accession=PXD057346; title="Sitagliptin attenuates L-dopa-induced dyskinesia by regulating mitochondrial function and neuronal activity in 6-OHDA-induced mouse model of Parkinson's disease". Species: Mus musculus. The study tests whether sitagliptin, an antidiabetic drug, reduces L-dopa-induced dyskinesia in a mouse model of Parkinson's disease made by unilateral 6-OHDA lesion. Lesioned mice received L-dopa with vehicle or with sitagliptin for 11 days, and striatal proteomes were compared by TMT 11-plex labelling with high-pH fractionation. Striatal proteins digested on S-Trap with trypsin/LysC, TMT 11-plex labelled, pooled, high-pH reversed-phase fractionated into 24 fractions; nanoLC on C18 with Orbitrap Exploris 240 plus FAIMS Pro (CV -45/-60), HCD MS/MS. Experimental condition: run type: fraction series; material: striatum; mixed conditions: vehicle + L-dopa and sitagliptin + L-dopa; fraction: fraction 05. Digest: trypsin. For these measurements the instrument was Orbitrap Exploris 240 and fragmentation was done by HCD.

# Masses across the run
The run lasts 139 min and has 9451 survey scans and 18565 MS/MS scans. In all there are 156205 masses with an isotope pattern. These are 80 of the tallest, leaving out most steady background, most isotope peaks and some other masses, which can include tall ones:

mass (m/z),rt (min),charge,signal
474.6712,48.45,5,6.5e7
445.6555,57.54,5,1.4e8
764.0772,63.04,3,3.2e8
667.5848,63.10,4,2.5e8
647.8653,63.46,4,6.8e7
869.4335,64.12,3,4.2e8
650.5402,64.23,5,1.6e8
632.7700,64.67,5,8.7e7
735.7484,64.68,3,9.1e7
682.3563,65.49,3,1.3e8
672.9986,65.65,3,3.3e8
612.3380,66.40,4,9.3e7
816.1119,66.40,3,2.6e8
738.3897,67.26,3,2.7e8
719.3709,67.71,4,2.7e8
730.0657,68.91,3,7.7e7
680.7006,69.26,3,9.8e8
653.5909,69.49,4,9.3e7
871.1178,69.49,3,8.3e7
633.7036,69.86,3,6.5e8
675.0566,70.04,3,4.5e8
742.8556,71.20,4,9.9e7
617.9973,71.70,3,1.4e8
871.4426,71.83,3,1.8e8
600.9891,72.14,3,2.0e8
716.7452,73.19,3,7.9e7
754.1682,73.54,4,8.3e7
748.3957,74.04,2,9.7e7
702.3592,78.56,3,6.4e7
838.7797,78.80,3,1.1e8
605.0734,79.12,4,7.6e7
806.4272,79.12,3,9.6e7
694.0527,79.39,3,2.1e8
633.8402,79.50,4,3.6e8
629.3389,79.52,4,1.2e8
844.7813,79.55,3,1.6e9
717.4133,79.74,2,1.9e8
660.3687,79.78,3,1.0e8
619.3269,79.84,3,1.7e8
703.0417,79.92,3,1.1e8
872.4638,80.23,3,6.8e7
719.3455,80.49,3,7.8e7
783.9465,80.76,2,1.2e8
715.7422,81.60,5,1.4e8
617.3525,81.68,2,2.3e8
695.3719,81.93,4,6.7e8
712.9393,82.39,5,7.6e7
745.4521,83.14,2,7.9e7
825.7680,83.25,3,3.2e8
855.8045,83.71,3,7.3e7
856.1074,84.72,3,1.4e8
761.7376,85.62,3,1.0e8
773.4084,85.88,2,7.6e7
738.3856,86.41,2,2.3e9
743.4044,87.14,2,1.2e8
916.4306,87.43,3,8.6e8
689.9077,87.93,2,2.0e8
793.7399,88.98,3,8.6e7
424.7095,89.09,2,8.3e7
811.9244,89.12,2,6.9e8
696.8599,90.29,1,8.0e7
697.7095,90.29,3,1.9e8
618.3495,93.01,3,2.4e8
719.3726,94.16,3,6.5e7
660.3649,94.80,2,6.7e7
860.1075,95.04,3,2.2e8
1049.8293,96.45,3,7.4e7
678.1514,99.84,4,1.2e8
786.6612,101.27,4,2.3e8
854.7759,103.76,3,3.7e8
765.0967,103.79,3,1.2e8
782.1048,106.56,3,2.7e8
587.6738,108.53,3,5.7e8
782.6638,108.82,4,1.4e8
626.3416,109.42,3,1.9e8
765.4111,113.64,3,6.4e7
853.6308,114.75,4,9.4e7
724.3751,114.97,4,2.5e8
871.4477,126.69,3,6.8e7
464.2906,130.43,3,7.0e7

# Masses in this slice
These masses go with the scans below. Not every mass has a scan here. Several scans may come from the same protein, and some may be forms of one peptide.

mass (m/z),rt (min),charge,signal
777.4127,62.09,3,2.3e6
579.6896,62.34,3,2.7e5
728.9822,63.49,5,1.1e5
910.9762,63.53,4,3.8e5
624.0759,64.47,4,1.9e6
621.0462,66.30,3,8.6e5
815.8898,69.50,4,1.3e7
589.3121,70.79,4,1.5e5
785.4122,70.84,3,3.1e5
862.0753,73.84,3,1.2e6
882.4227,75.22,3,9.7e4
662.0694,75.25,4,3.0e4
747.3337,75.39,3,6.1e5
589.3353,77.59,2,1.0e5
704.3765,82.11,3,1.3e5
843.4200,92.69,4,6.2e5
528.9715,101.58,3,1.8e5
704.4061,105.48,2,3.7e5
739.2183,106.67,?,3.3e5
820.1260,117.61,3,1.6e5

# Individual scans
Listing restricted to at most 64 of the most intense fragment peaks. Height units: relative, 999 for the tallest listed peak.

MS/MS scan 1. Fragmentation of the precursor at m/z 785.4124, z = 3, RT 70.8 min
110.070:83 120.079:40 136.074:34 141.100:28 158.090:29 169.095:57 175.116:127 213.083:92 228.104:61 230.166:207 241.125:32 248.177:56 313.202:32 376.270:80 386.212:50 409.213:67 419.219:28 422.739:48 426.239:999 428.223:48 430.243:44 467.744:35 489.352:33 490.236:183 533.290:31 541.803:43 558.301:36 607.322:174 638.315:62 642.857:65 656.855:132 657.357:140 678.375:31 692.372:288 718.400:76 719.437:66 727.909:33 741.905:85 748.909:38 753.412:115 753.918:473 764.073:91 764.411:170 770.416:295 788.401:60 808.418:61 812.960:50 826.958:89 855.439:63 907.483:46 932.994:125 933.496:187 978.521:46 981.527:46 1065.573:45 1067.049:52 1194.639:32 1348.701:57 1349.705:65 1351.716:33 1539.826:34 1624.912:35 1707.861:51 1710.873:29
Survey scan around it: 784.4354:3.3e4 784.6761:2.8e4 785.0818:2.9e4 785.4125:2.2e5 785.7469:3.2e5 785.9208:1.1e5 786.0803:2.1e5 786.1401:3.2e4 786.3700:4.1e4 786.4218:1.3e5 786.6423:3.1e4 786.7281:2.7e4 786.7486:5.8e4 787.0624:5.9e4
Possible identities:
1) (+229.16)-AEQGRTPLMVAVGLPDPAM(+15.99)R: 99%
Ions assigned:
175.116 → y(1)
490.236 → y(4)
430.243 → b(2)
558.301 → b(3)
386.212 → b(5)++
541.803 → b(8)++
607.322 → b(9)++
656.855 → b(10)++
692.372 → b(11)++
741.905 → b(12)++
1539.826 → b(13)
770.416 → b(13)++
826.958 → b(14)++
932.994 → b(16)++
981.527 → b(17)++
158.090 → y(1)-NH3
426.239 → y(4)-CH4SO
638.315 → y(6)-CH4SO
808.418 → y(8)-CH4SO
907.483 → y(9)-CH4SO
978.521 → y(10)-CH4SO
753.412 → b(5)-H2O
855.439 → b(6)-NH3
428.223 → b(6)-NH3++
1065.573 → b(8)-NH3
533.290 → b(8)-NH3++
764.073 → p-CH4SO+++
230.166 → cleaved tag
657.357 → b(10)++ M+1
764.411 → p-CH4SO+++ M+1
933.496 → b(16)++ M+1

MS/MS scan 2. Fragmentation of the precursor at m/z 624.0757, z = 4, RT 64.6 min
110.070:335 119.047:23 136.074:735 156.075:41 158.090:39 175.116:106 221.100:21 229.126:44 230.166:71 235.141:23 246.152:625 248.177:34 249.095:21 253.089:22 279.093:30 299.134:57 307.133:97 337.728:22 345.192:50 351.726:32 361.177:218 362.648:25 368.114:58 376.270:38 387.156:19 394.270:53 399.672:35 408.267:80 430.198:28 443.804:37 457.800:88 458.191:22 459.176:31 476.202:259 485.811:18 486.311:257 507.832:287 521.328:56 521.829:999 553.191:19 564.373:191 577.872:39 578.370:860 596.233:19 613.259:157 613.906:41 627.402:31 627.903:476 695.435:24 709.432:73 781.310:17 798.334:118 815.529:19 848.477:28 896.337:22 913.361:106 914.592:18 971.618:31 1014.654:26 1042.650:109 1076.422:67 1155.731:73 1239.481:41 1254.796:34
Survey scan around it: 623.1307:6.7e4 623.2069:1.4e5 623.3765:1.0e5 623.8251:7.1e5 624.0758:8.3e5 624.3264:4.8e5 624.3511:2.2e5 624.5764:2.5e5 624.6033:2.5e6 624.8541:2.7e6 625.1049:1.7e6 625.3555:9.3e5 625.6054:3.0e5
Possible identities:
1) (+229.16)-DK(+229.16)LVGAIVYYDGQHN(+0.98)DAR: 99%
Ions assigned:
175.116 → y(1)
246.152 → y(2)
361.177 → y(3)
476.202 → y(4)
613.259 → y(5)
307.133 → y(5)++
798.334 → y(7)
399.672 → y(7)++
913.361 → y(8)
1076.422 → y(9)
1239.481 → y(10)
345.192 → b(1)
351.726 → b(2)++
815.529 → b(3)
408.267 → b(3)++
914.592 → b(4)
457.800 → b(4)++
971.618 → b(5)
486.311 → b(5)++
1042.650 → b(6)
521.829 → b(6)++
1155.731 → b(7)
578.370 → b(7)++
1254.796 → b(8)
627.903 → b(8)++
709.432 → b(9)++
848.477 → b(11)++
158.090 → y(1)-NH3
229.126 → y(2)-NH3
458.191 → y(4)-H2O
459.176 → y(4)-NH3
596.233 → y(5)-NH3
362.648 → y(6)-NH3++
781.310 → y(7)-NH3
896.337 → y(8)-NH3
1014.654 → a(6)
253.089 → internal HN(+0.98)
279.093 → internal YD
368.114 → internal HN(+0.98)D
110.070 → imm H
136.074 → imm Y
230.166 → cleaved tag

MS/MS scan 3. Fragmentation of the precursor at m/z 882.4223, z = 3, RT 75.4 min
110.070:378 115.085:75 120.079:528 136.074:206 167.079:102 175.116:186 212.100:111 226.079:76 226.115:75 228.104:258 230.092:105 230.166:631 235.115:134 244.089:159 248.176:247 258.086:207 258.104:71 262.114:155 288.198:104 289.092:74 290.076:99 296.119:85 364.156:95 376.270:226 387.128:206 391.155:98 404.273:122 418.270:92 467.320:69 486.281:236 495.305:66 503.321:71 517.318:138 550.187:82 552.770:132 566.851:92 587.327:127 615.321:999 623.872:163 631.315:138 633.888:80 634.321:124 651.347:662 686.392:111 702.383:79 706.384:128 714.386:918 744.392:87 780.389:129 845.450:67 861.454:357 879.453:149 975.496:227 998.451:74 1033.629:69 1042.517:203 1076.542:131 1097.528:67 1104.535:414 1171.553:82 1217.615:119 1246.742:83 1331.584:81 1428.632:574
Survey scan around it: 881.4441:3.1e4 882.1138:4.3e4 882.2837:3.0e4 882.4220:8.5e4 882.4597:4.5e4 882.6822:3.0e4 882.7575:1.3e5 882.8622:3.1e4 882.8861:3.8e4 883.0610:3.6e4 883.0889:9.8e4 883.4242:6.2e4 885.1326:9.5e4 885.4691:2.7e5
Possible identities:
1) (+229.16)-GAQEVFNELPC(+57.02)EYVEPHELR: 99%
Ions assigned:
175.116 → y(1)
288.198 → y(2)
651.347 → y(5)
780.389 → y(6)
879.453 → y(7)
1042.517 → y(8)
1171.553 → y(9)
1331.584 → y(10)
1428.632 → y(11)
486.281 → b(3)
615.321 → b(4)
714.386 → b(5)
861.454 → b(6)
975.496 → b(7)
1104.535 → b(8)
1217.615 → b(9)
634.321 → y(5)-NH3
587.327 → a(4)
686.392 → a(5)
1076.542 → a(8)
226.079 → internal NE-H2O
230.092 → internal PC(+57.02)-CO
235.115 → internal PH
244.089 → internal NE
258.086 → internal PC(+57.02)
258.104 → internal QE
262.114 → internal FN
290.076 → internal C(+57.02)E
364.156 → internal EPH
387.128 → internal PC(+57.02)E
391.155 → internal FNE
550.187 → internal PC(+57.02)EY
110.070 → imm H
120.079 → imm F
136.074 → imm Y
230.166 → cleaved tag

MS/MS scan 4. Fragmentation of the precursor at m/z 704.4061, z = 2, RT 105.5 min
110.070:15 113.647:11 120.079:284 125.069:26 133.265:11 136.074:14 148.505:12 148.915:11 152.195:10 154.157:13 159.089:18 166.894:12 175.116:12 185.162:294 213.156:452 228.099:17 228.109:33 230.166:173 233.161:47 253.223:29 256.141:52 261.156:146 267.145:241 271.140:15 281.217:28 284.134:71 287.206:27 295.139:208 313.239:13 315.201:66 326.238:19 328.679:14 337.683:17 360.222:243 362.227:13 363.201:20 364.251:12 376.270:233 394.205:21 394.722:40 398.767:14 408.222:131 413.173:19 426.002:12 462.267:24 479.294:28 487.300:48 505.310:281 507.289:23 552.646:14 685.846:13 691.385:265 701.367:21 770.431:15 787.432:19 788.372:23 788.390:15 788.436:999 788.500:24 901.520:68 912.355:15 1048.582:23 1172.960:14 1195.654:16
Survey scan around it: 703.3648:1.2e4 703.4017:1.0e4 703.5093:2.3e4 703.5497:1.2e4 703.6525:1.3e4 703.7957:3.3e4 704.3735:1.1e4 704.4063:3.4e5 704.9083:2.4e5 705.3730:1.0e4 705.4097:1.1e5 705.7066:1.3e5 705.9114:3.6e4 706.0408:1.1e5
Possible identities:
1) VIFFLPWEK(+229.16): 99%
Ions assigned:
376.270 → y(1)
505.310 → y(2)
691.385 → y(3)
788.436 → y(4)
394.722 → y(4)++
901.520 → y(5)
1048.582 → y(6)
1195.654 → y(7)
213.156 → b(2)
360.222 → b(3)
507.289 → b(4)
487.300 → y(2)-H2O
770.431 → y(4)-H2O
185.162 → a(2)
479.294 → a(4)
233.161 → internal IF-CO
256.141 → internal PW-CO
261.156 → internal IF
267.145 → internal FF-CO
284.134 → internal PW
295.139 → internal FF
408.222 → internal IFF
413.173 → internal PWE
120.079 → imm F
159.089 → imm W
230.166 → cleaved tag

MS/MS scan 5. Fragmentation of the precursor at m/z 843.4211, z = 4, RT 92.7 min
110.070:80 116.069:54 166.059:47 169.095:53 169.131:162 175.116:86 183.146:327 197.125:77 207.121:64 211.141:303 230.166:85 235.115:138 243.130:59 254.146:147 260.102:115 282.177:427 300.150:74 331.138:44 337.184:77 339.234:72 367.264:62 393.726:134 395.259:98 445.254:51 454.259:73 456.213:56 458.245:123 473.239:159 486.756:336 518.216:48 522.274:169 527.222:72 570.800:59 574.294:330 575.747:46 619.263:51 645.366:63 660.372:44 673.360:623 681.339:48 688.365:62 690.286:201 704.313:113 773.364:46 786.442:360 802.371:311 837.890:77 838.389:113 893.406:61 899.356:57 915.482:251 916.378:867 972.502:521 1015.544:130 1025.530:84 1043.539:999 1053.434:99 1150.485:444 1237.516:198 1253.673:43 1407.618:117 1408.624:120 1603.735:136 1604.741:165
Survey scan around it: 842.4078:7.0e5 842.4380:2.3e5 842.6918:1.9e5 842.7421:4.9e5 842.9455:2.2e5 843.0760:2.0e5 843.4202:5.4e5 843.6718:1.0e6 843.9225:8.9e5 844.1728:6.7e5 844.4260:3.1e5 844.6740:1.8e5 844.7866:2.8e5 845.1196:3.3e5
Possible identities:
1) (+229.16)-SQEVLEGAPLALMQAPVGLSPHPEGC(+57.02)PGSGR: 99%
Ions assigned:
175.116 → y(1)
473.239 → y(5)
690.286 → y(7)
916.378 → y(9)
1053.434 → y(10)
527.222 → y(10)++
1150.485 → y(11)
575.747 → y(11)++
1237.516 → y(12)
619.263 → y(12)++
1407.618 → y(14)
704.313 → y(14)++
1603.735 → y(16)
802.371 → y(16)++
837.890 → y(17)++
445.254 → b(2)
574.294 → b(3)
673.360 → b(4)
786.442 → b(5)
915.482 → b(6)
972.502 → b(7)
1043.539 → b(8)
1253.673 → b(10)
456.213 → y(5)-NH3
899.356 → y(9)-NH3
518.216 → y(10)-H2O++
893.406 → y(18)-NH3++
1025.530 → b(8)-H2O
645.366 → a(4)
1015.544 → a(8)
169.095 → internal AP
169.131 → internal PV-CO
183.146 → internal PL-CO
197.125 → internal PV
207.121 → internal PH-CO
211.141 → internal PL
235.115 → internal PH
243.130 → internal LE
254.146 → internal PVG
260.102 → internal MQ
282.177 → internal APL
300.150 → internal LEG
331.138 → internal MQA
395.259 → internal PLAL
454.259 → internal PVGLS
110.070 → imm H
230.166 → cleaved tag
838.389 → y(17)++ M+1
1408.624 → y(14) M+1
1604.741 → y(16) M+1

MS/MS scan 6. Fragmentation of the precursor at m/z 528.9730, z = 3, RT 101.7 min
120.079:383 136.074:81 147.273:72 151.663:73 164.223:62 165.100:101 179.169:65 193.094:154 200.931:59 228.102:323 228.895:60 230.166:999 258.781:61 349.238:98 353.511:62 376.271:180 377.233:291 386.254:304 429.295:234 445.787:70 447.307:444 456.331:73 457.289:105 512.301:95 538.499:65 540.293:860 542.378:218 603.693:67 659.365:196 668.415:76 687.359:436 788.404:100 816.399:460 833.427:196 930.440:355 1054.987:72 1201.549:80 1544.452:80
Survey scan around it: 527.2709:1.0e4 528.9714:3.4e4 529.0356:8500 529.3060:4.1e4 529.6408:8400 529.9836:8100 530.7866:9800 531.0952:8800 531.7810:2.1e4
Possible identities: unassigned

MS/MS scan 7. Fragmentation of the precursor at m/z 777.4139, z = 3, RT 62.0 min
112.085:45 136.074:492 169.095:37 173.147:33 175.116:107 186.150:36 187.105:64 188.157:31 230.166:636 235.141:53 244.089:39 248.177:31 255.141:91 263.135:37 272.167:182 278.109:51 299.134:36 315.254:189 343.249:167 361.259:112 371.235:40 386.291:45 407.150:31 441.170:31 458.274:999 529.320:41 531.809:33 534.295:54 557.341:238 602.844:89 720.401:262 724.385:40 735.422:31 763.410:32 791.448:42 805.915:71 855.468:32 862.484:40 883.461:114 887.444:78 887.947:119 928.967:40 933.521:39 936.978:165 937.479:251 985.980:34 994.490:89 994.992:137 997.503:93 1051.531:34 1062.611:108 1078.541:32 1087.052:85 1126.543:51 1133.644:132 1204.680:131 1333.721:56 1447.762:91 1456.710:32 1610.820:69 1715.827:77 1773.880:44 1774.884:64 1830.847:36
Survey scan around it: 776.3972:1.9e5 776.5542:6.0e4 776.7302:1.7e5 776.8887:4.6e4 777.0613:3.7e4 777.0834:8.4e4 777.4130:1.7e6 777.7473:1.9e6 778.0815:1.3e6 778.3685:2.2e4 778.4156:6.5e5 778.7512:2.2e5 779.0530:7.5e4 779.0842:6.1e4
Possible identities:
1) (+229.16)-IN(+0.98)VYYNEAAGNK(+229.16)YVPR: 99%
Ions assigned:
175.116 → y(1)
272.167 → y(2)
371.235 → y(3)
534.295 → y(4)
1062.611 → y(7)
531.809 → y(7)++
1133.644 → y(8)
1204.680 → y(9)
602.844 → y(9)++
1333.721 → y(10)
1447.762 → y(11)
724.385 → y(11)++
1610.820 → y(12)
805.915 → y(12)++
1773.880 → y(13)
887.444 → y(13)++
936.978 → y(14)++
994.490 → y(15)++
343.249 → b(1)
458.274 → b(2)
557.341 → b(3)
720.401 → b(4)
883.461 → b(5)
997.503 → b(6)
1126.543 → b(7)
255.141 → y(2)-NH3
985.980 → y(15)-NH3++
315.254 → a(1)
855.468 → a(5)
235.141 → internal VY-CO
244.089 → internal NE
263.135 → internal VY
278.109 → internal YN
407.150 → internal YNE
441.170 → internal YYN
529.320 → internal GNK(+229.16)
112.085 → imm R-NH3
136.074 → imm Y
230.166 → cleaved tag
887.947 → y(13)++ M+1
937.479 → y(14)++ M+1
994.992 → y(15)++ M+1
1774.884 → y(13) M+1

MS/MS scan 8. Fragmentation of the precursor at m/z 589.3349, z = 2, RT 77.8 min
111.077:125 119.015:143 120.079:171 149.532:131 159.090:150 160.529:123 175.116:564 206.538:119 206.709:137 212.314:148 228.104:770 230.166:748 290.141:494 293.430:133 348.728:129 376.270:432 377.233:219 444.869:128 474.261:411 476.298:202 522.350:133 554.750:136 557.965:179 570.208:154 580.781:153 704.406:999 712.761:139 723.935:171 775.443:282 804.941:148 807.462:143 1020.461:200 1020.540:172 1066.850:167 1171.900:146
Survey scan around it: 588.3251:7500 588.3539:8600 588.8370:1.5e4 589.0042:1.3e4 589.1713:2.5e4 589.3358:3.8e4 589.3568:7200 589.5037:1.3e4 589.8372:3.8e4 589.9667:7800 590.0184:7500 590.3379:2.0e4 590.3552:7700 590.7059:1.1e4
Possible identities:
1) (+229.16)-FVLDALDR: 99%
Ions assigned:
175.116 → y(1)
290.141 → y(2)
474.261 → y(4)
377.233 → b(1)
476.298 → b(2)
704.406 → b(4)
775.443 → b(5)
120.079 → imm F
230.166 → cleaved tag

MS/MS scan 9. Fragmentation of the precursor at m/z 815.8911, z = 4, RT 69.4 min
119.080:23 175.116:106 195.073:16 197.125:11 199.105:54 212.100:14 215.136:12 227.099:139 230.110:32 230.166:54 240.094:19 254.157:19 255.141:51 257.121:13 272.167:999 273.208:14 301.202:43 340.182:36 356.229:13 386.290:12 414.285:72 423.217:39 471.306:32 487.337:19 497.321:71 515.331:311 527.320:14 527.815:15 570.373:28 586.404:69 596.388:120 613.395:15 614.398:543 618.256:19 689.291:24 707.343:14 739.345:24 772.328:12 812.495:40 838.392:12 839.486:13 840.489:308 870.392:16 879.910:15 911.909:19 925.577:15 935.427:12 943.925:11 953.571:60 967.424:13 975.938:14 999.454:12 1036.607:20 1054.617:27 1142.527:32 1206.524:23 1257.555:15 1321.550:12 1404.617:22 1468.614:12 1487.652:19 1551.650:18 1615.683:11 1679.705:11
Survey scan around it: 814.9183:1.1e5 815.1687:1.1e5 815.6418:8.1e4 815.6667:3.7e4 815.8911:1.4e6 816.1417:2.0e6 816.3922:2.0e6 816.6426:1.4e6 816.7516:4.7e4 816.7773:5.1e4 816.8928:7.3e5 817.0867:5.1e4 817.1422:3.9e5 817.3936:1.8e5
Possible identities:
1) (+229.16)-ALTVPELTQQMFDSK(+229.16)NM(+31.99)M(+15.99)AAC(+57.02)DPR: 30%
2) (+229.16)-ALTVPELTQQM(+15.99)FDSK(+229.16)NM(+31.99)MAAC(+57.02)DPR: 30%
3) (+229.16)-ALTVPELTQQM(+15.99)FDSK(+229.16)NMM(+31.99)AAC(+57.02)DPR: 25%
Localization is not certain.
Ions assigned (best match):
175.116 → y(1)
272.167 → y(2)
618.256 → y(5)
689.291 → y(6)
301.202 → b(1)
414.285 → b(2)
515.331 → b(3)
614.398 → b(4)
840.489 → b(6)
953.571 → b(7)
1054.617 → b(8)
254.157 → y(2)-H2O
255.141 → y(2)-NH3
772.328 → y(7)-CH4SO
497.321 → b(3)-H2O
596.388 → b(4)-H2O
1036.607 → b(8)-H2O
273.208 → a(1)
386.290 → a(2)
487.337 → a(3)
586.404 → a(4)
812.495 → a(6)
925.577 → a(7)
197.125 → internal VP
199.105 → internal PE-CO
212.100 → internal TQ-H2O
215.136 → internal LT
227.099 → internal PE
230.110 → internal TQ
257.121 → internal QQ
340.182 → internal PEL
230.166 → cleaved tag

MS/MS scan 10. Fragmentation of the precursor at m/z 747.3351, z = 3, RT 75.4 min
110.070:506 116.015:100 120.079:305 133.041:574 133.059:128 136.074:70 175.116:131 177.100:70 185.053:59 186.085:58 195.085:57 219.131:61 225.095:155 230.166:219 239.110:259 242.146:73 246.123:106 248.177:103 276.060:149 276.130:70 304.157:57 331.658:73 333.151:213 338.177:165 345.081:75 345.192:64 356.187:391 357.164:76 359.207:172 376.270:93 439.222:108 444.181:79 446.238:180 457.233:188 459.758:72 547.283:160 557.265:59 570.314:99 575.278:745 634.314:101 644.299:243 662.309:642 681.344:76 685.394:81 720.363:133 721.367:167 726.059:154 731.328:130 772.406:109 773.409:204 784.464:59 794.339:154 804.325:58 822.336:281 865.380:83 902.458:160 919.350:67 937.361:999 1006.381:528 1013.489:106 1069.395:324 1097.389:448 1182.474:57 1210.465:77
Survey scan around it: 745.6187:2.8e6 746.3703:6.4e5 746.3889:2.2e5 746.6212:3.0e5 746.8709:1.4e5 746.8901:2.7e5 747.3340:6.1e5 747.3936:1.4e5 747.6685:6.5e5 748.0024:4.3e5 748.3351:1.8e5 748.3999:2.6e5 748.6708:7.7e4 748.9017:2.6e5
Possible identities:
1) (+229.16)-ESESC(+57.02)DC(+57.02)LQGFQLTHSL: 99%
Ions assigned:
219.131 → y(2)
356.187 → y(3)
457.233 → y(4)
570.314 → y(5)
902.458 → y(8)
359.207 → b(1)
446.238 → b(2)
575.278 → b(3)
662.309 → b(4)
822.336 → b(5)
937.361 → b(6)
1097.389 → b(7)
1210.465 → b(8)
338.177 → y(3)-H2O
439.222 → y(4)-H2O
681.344 → y(6)-NH3
1013.489 → y(9)-NH3
557.265 → b(3)-H2O
644.299 → b(4)-H2O
804.325 → b(5)-H2O
919.350 → b(6)-H2O
547.283 → a(3)
634.314 → a(4)
794.339 → a(5)
1069.395 → a(7)
1182.474 → a(8)
186.085 → internal QG
225.095 → internal HS
239.110 → internal TH
242.146 → internal LQ
276.060 → internal C(+57.02)D
276.130 → internal FQ
333.151 → internal QGF
110.070 → imm H
120.079 → imm F
133.041 → imm C(cam)
230.166 → cleaved tag

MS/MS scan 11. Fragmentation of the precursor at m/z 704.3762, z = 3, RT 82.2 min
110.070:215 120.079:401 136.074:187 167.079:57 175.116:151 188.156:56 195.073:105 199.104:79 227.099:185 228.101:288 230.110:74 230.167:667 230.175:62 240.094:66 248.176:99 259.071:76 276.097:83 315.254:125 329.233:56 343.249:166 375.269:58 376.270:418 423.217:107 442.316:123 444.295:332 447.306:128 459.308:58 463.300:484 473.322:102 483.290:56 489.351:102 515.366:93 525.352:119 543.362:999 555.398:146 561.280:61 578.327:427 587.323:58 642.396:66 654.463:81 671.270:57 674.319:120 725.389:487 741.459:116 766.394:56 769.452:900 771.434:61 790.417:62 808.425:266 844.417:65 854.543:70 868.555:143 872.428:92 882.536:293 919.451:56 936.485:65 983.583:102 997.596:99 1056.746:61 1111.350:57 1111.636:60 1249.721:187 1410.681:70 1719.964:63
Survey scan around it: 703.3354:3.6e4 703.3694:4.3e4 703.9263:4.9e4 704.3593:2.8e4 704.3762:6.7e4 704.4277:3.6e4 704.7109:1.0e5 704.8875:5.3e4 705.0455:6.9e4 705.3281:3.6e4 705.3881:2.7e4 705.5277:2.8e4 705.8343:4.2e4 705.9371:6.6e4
Possible identities:
1) (+229.16)-LTVPELTQQM(+15.99)FDSK(+229.16): 99%
Ions assigned:
376.270 → y(1)
463.300 → y(2)
578.327 → y(3)
725.389 → y(4)
872.428 → y(5)
343.249 → b(1)
444.295 → b(2)
543.362 → b(3)
769.452 → b(5)
882.536 → b(6)
983.583 → b(7)
1111.636 → b(8)
808.425 → y(5)-CH4SO
936.485 → y(6)-CH4SO
525.352 → b(3)-H2O
315.254 → a(1)
515.366 → a(3)
741.459 → a(5)
854.543 → a(6)
199.104 → internal PE-CO
227.099 → internal PE
230.110 → internal TQ
276.097 → internal QM(+15.99)
120.079 → imm F
230.167 → cleaved tag

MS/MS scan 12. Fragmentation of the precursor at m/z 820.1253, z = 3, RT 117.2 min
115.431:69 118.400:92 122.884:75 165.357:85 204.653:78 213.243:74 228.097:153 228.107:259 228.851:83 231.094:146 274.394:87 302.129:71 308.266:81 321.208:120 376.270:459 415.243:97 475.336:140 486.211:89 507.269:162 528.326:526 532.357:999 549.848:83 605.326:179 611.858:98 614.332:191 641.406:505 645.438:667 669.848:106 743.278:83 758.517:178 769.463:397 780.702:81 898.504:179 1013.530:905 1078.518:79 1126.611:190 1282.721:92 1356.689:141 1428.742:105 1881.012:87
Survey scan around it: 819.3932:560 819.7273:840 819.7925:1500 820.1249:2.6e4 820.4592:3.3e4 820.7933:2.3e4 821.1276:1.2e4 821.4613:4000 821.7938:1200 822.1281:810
Possible identities:
1) (+229.16)-AGGILQEDITEAC(+57.02)LILGVK(+229.16): 99%
Ions assigned:
376.270 → y(1)
475.336 → y(2)
532.357 → y(3)
645.438 → y(4)
758.517 → y(5)
415.243 → b(3)
528.326 → b(4)
641.406 → b(5)
769.463 → b(6)
898.504 → b(7)
1013.530 → b(8)
1126.611 → b(9)
1356.689 → b(11)
231.094 → internal TE
302.129 → internal TEA
486.211 → internal LQED

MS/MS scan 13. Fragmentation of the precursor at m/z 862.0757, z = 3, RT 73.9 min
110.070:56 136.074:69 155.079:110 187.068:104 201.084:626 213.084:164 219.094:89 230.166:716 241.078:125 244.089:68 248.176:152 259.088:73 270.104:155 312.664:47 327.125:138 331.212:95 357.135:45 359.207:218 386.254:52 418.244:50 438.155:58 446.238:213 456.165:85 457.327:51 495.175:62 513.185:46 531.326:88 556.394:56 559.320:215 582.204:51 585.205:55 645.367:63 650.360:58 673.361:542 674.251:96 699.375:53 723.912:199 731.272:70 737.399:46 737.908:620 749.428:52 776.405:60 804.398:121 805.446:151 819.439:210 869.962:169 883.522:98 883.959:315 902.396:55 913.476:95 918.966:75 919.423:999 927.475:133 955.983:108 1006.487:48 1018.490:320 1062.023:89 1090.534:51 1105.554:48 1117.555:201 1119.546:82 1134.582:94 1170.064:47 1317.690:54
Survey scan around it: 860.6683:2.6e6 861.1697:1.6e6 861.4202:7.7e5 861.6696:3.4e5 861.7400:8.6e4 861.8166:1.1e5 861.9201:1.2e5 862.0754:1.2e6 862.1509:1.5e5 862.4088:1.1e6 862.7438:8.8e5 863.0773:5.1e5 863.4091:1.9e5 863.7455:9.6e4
Possible identities:
1) (+229.16)-ESLNMDVVK(+229.16)YESGPDGGEEA: 99%
Ions assigned:
219.094 → y(2)
674.251 → y(7)
731.272 → y(8)
359.207 → b(1)
446.238 → b(2)
559.320 → b(3)
673.361 → b(4)
804.398 → b(5)
919.423 → b(6)
1018.490 → b(7)
1117.555 → b(8)
737.908 → b(9)++
819.439 → b(10)++
883.959 → b(11)++
927.475 → b(12)++
955.983 → b(13)++
1062.023 → b(15)++
1090.534 → b(16)++
201.084 → y(2)-H2O
902.396 → b(6)-NH3
918.966 → b(12)-NH3++
331.212 → a(1)
418.244 → a(2)
531.326 → a(3)
645.367 → a(4)
776.405 → a(5)
155.079 → internal GP
187.068 → internal GE
213.084 → internal PD
241.078 → internal EE-H2O
244.089 → internal GGE
259.088 → internal EE
270.104 → internal GPD
327.125 → internal GPDG
357.135 → internal SGPD
456.165 → internal PDGGE
457.327 → internal VK(+229.16)
556.394 → internal VVK(+229.16)
585.205 → internal PDGGEE
650.360 → internal K(+229.16)YE
749.428 → internal VK(+229.16)YE
136.074 → imm Y
230.166 → cleaved tag

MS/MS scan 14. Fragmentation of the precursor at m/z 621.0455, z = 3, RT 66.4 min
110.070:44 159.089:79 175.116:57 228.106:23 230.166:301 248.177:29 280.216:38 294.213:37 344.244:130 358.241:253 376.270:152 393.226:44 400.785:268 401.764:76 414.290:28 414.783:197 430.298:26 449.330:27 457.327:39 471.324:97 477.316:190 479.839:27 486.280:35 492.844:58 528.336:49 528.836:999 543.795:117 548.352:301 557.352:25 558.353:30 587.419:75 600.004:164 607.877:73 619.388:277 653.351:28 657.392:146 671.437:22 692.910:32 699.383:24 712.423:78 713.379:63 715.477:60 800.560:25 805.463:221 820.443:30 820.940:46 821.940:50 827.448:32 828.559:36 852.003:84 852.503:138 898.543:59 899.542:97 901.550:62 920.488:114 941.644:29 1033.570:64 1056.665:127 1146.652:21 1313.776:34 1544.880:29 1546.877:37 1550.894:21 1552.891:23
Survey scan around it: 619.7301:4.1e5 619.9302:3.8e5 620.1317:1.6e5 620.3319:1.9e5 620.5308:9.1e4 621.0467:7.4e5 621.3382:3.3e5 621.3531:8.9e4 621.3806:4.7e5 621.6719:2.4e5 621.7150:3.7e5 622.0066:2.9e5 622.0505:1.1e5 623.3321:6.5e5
Possible identities:
1) (+229.16)-K(+229.16)QILDWAATK(+229.16): 99%
Ions assigned:
376.270 → y(1)
477.316 → y(2)
548.352 → y(3)
619.388 → y(4)
805.463 → y(5)
920.488 → y(6)
1033.570 → y(7)
1146.652 → y(8)
587.419 → b(1)
294.213 → b(1)++
715.477 → b(2)
358.241 → b(2)++
828.559 → b(3)
414.783 → b(3)++
941.644 → b(4)
471.324 → b(4)++
1056.665 → b(5)
528.836 → b(5)++
1313.776 → b(7)
657.392 → b(7)++
692.910 → b(8)++
800.560 → a(3)
159.089 → imm W
230.166 → cleaved tag

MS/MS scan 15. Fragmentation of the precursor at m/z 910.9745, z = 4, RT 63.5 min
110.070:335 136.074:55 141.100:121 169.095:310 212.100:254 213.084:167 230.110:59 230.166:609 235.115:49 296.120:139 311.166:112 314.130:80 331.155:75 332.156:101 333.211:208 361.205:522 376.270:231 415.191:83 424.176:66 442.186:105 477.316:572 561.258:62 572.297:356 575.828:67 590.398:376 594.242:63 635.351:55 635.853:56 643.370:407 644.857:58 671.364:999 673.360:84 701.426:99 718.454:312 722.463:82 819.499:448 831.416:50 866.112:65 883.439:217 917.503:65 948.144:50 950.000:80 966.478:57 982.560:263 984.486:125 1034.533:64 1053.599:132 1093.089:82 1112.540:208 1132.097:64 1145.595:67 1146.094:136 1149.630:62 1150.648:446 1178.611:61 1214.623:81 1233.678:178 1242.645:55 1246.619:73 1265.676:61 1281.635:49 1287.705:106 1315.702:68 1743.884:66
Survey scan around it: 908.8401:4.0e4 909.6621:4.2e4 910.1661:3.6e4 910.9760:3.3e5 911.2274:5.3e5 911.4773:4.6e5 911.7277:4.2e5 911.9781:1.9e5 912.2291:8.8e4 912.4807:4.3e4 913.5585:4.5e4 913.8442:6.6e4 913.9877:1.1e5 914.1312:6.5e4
Possible identities:
1) (+229.16)-MPNVPN(+0.98)TQPAIM(+15.99)K(+229.16)PTEEHPAYTQITK(+229.16): 95%
Ions assigned:
376.270 → y(1)
477.316 → y(2)
590.398 → y(3)
718.454 → y(4)
819.499 → y(5)
982.560 → y(6)
1053.599 → y(7)
1150.648 → y(8)
575.828 → y(8)++
1287.705 → y(9)
1743.884 → y(13)
361.205 → b(1)
572.297 → b(3)
671.364 → b(4)
883.439 → b(6)
984.486 → b(7)
1112.540 → b(8)
701.426 → y(4)-NH3
635.351 → y(9)-H2O++
966.478 → b(7)-H2O
333.211 → a(1)
643.370 → a(4)
141.100 → internal PA-CO
169.095 → internal PA
212.100 → internal PN
213.084 → internal PN(+0.98)
230.110 → internal TQ
235.115 → internal HP
296.120 → internal PN(+0.98)T-H2O
311.166 → internal PNV
314.130 → internal PN(+0.98)T
332.156 → internal AIM(+15.99)
442.186 → internal PN(+0.98)TQ
561.258 → internal PAYTQ
594.242 → internal PTEEH
110.070 → imm H
136.074 → imm Y
230.166 → cleaved tag
635.853 → y(9)-H2O++ M+1

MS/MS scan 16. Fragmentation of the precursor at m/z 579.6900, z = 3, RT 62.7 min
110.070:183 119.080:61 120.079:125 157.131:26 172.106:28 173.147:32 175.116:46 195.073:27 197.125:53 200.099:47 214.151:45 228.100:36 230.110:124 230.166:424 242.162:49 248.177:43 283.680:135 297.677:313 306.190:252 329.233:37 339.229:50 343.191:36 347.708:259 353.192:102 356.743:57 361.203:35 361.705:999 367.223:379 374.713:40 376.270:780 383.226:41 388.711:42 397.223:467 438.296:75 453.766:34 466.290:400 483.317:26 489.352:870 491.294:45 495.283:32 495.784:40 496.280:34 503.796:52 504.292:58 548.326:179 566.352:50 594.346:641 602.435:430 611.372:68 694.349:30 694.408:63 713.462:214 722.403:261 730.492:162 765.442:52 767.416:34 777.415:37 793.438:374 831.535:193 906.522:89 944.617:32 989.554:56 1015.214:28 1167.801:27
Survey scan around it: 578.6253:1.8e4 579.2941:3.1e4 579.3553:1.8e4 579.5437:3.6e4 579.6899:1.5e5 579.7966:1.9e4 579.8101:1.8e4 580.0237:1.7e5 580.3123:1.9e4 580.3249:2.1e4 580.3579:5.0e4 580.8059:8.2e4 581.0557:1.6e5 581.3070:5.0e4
Possible identities:
1) (+229.16)-HVQQALTQLLK(+229.16): 99%
Ions assigned:
376.270 → y(1)
489.352 → y(2)
602.435 → y(3)
730.492 → y(4)
831.535 → y(5)
944.617 → y(6)
367.223 → b(1)
466.290 → b(2)
594.346 → b(3)
297.677 → b(3)++
722.403 → b(4)
361.705 → b(4)++
793.438 → b(5)
397.223 → b(5)++
906.522 → b(6)
453.766 → b(6)++
504.292 → b(7)++
713.462 → y(4)-NH3
353.192 → b(4)-NH3++
388.711 → b(5)-NH3++
989.554 → b(7)-H2O
495.283 → b(7)-H2O++
339.229 → a(1)
438.296 → a(2)
566.352 → a(3)
694.408 → a(4)
765.442 → a(5)
172.106 → internal QA-CO
200.099 → internal QA
230.110 → internal TQ
343.191 → internal LTQ
110.070 → imm H
230.166 → cleaved tag
495.784 → b(7)-H2O++ M+1

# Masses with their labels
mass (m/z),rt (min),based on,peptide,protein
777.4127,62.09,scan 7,(+229.16)-IN(+0.98)VYYNEAAGNK(+229.16)YVPR,Tubb2a
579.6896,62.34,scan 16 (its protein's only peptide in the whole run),(+229.16)-HVQQALTQLLK(+229.16),Cd93 (rests on one peptide)
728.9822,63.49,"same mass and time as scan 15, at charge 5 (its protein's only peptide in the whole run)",(+229.16)-MPNVPN(+0.98)TQPAIM(+15.99)K(+229.16)PTEEHPAYTQITK(+229.16),Scamp1 (rests on one peptide)
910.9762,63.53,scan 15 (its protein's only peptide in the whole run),(+229.16)-MPNVPN(+0.98)TQPAIM(+15.99)K(+229.16)PTEEHPAYTQITK(+229.16),Scamp1 (rests on one peptide)
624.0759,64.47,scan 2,(+229.16)-DK(+229.16)LVGAIVYYDGQHN(+0.98)DAR,Gpd2
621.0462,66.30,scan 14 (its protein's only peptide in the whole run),(+229.16)-K(+229.16)QILDWAATK(+229.16),Eng (rests on one peptide)
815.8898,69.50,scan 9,(+229.16)-ALTVPELTQQMFDSK(+229.16)NM(+31.99)M(+15.99)AAC(+57.02)DPR (site uncertain),Tubb2a (or a close relative)
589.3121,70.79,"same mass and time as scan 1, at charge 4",(+229.16)-AEQGRTPLMVAVGLPDPAM(+15.99)R,Ankrd63
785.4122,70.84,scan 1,(+229.16)-AEQGRTPLMVAVGLPDPAM(+15.99)R,Ankrd63
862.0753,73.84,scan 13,(+229.16)-ESLNMDVVK(+229.16)YESGPDGGEEA,Klc1
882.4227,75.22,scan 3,(+229.16)-GAQEVFNELPC(+57.02)EYVEPHELR,Aass
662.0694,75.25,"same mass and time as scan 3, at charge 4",(+229.16)-GAQEVFNELPC(+57.02)EYVEPHELR,Aass
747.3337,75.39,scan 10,(+229.16)-ESESC(+57.02)DC(+57.02)LQGFQLTHSL,Tubb2a (or a close relative)
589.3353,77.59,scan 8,(+229.16)-FVLDALDR,Ankrd63
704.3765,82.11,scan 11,(+229.16)-LTVPELTQQM(+15.99)FDSK(+229.16),Tubb2a (or a close relative)
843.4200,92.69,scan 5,(+229.16)-SQEVLEGAPLALMQAPVGLSPHPEGC(+57.02)PGSGR,Ankrd63
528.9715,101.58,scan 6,unlabelled,-
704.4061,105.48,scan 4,VIFFLPWEK(+229.16),Gpd2
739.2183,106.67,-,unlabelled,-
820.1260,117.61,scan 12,(+229.16)-AGGILQEDITEAC(+57.02)LILGVK(+229.16),Aass

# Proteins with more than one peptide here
- Scans 1, 5 and 8: 3 peptides of Ankyrin repeat domain-containing protein 63 (Ankrd63, A2ARS0). These scans cover residues 30-37, 44-63 and 304-334 of its 390 residues.
- Scans 2 and 4: 2 peptides of Glycerol-3-phosphate dehydrogenase, mitochondrial (Gpd2, Q64521). These scans cover residues 210-227 and 340-348 of its 727 residues.
- Scans 3 and 12: 2 peptides of Alpha-aminoadipic semialdehyde synthase, mitochondrial (Aass, Q99K67). These scans cover residues 75-93 and 230-249 of its 926 residues.
- Scans 7, 9, 10 and 11: 4 peptides of Tubulin beta-2A chain (Tubb2a, Q7TMM9). These scans cover residues 47-62, 123-139 and 283-306 of its 445 residues. 3 of the peptides could also come from a close relative.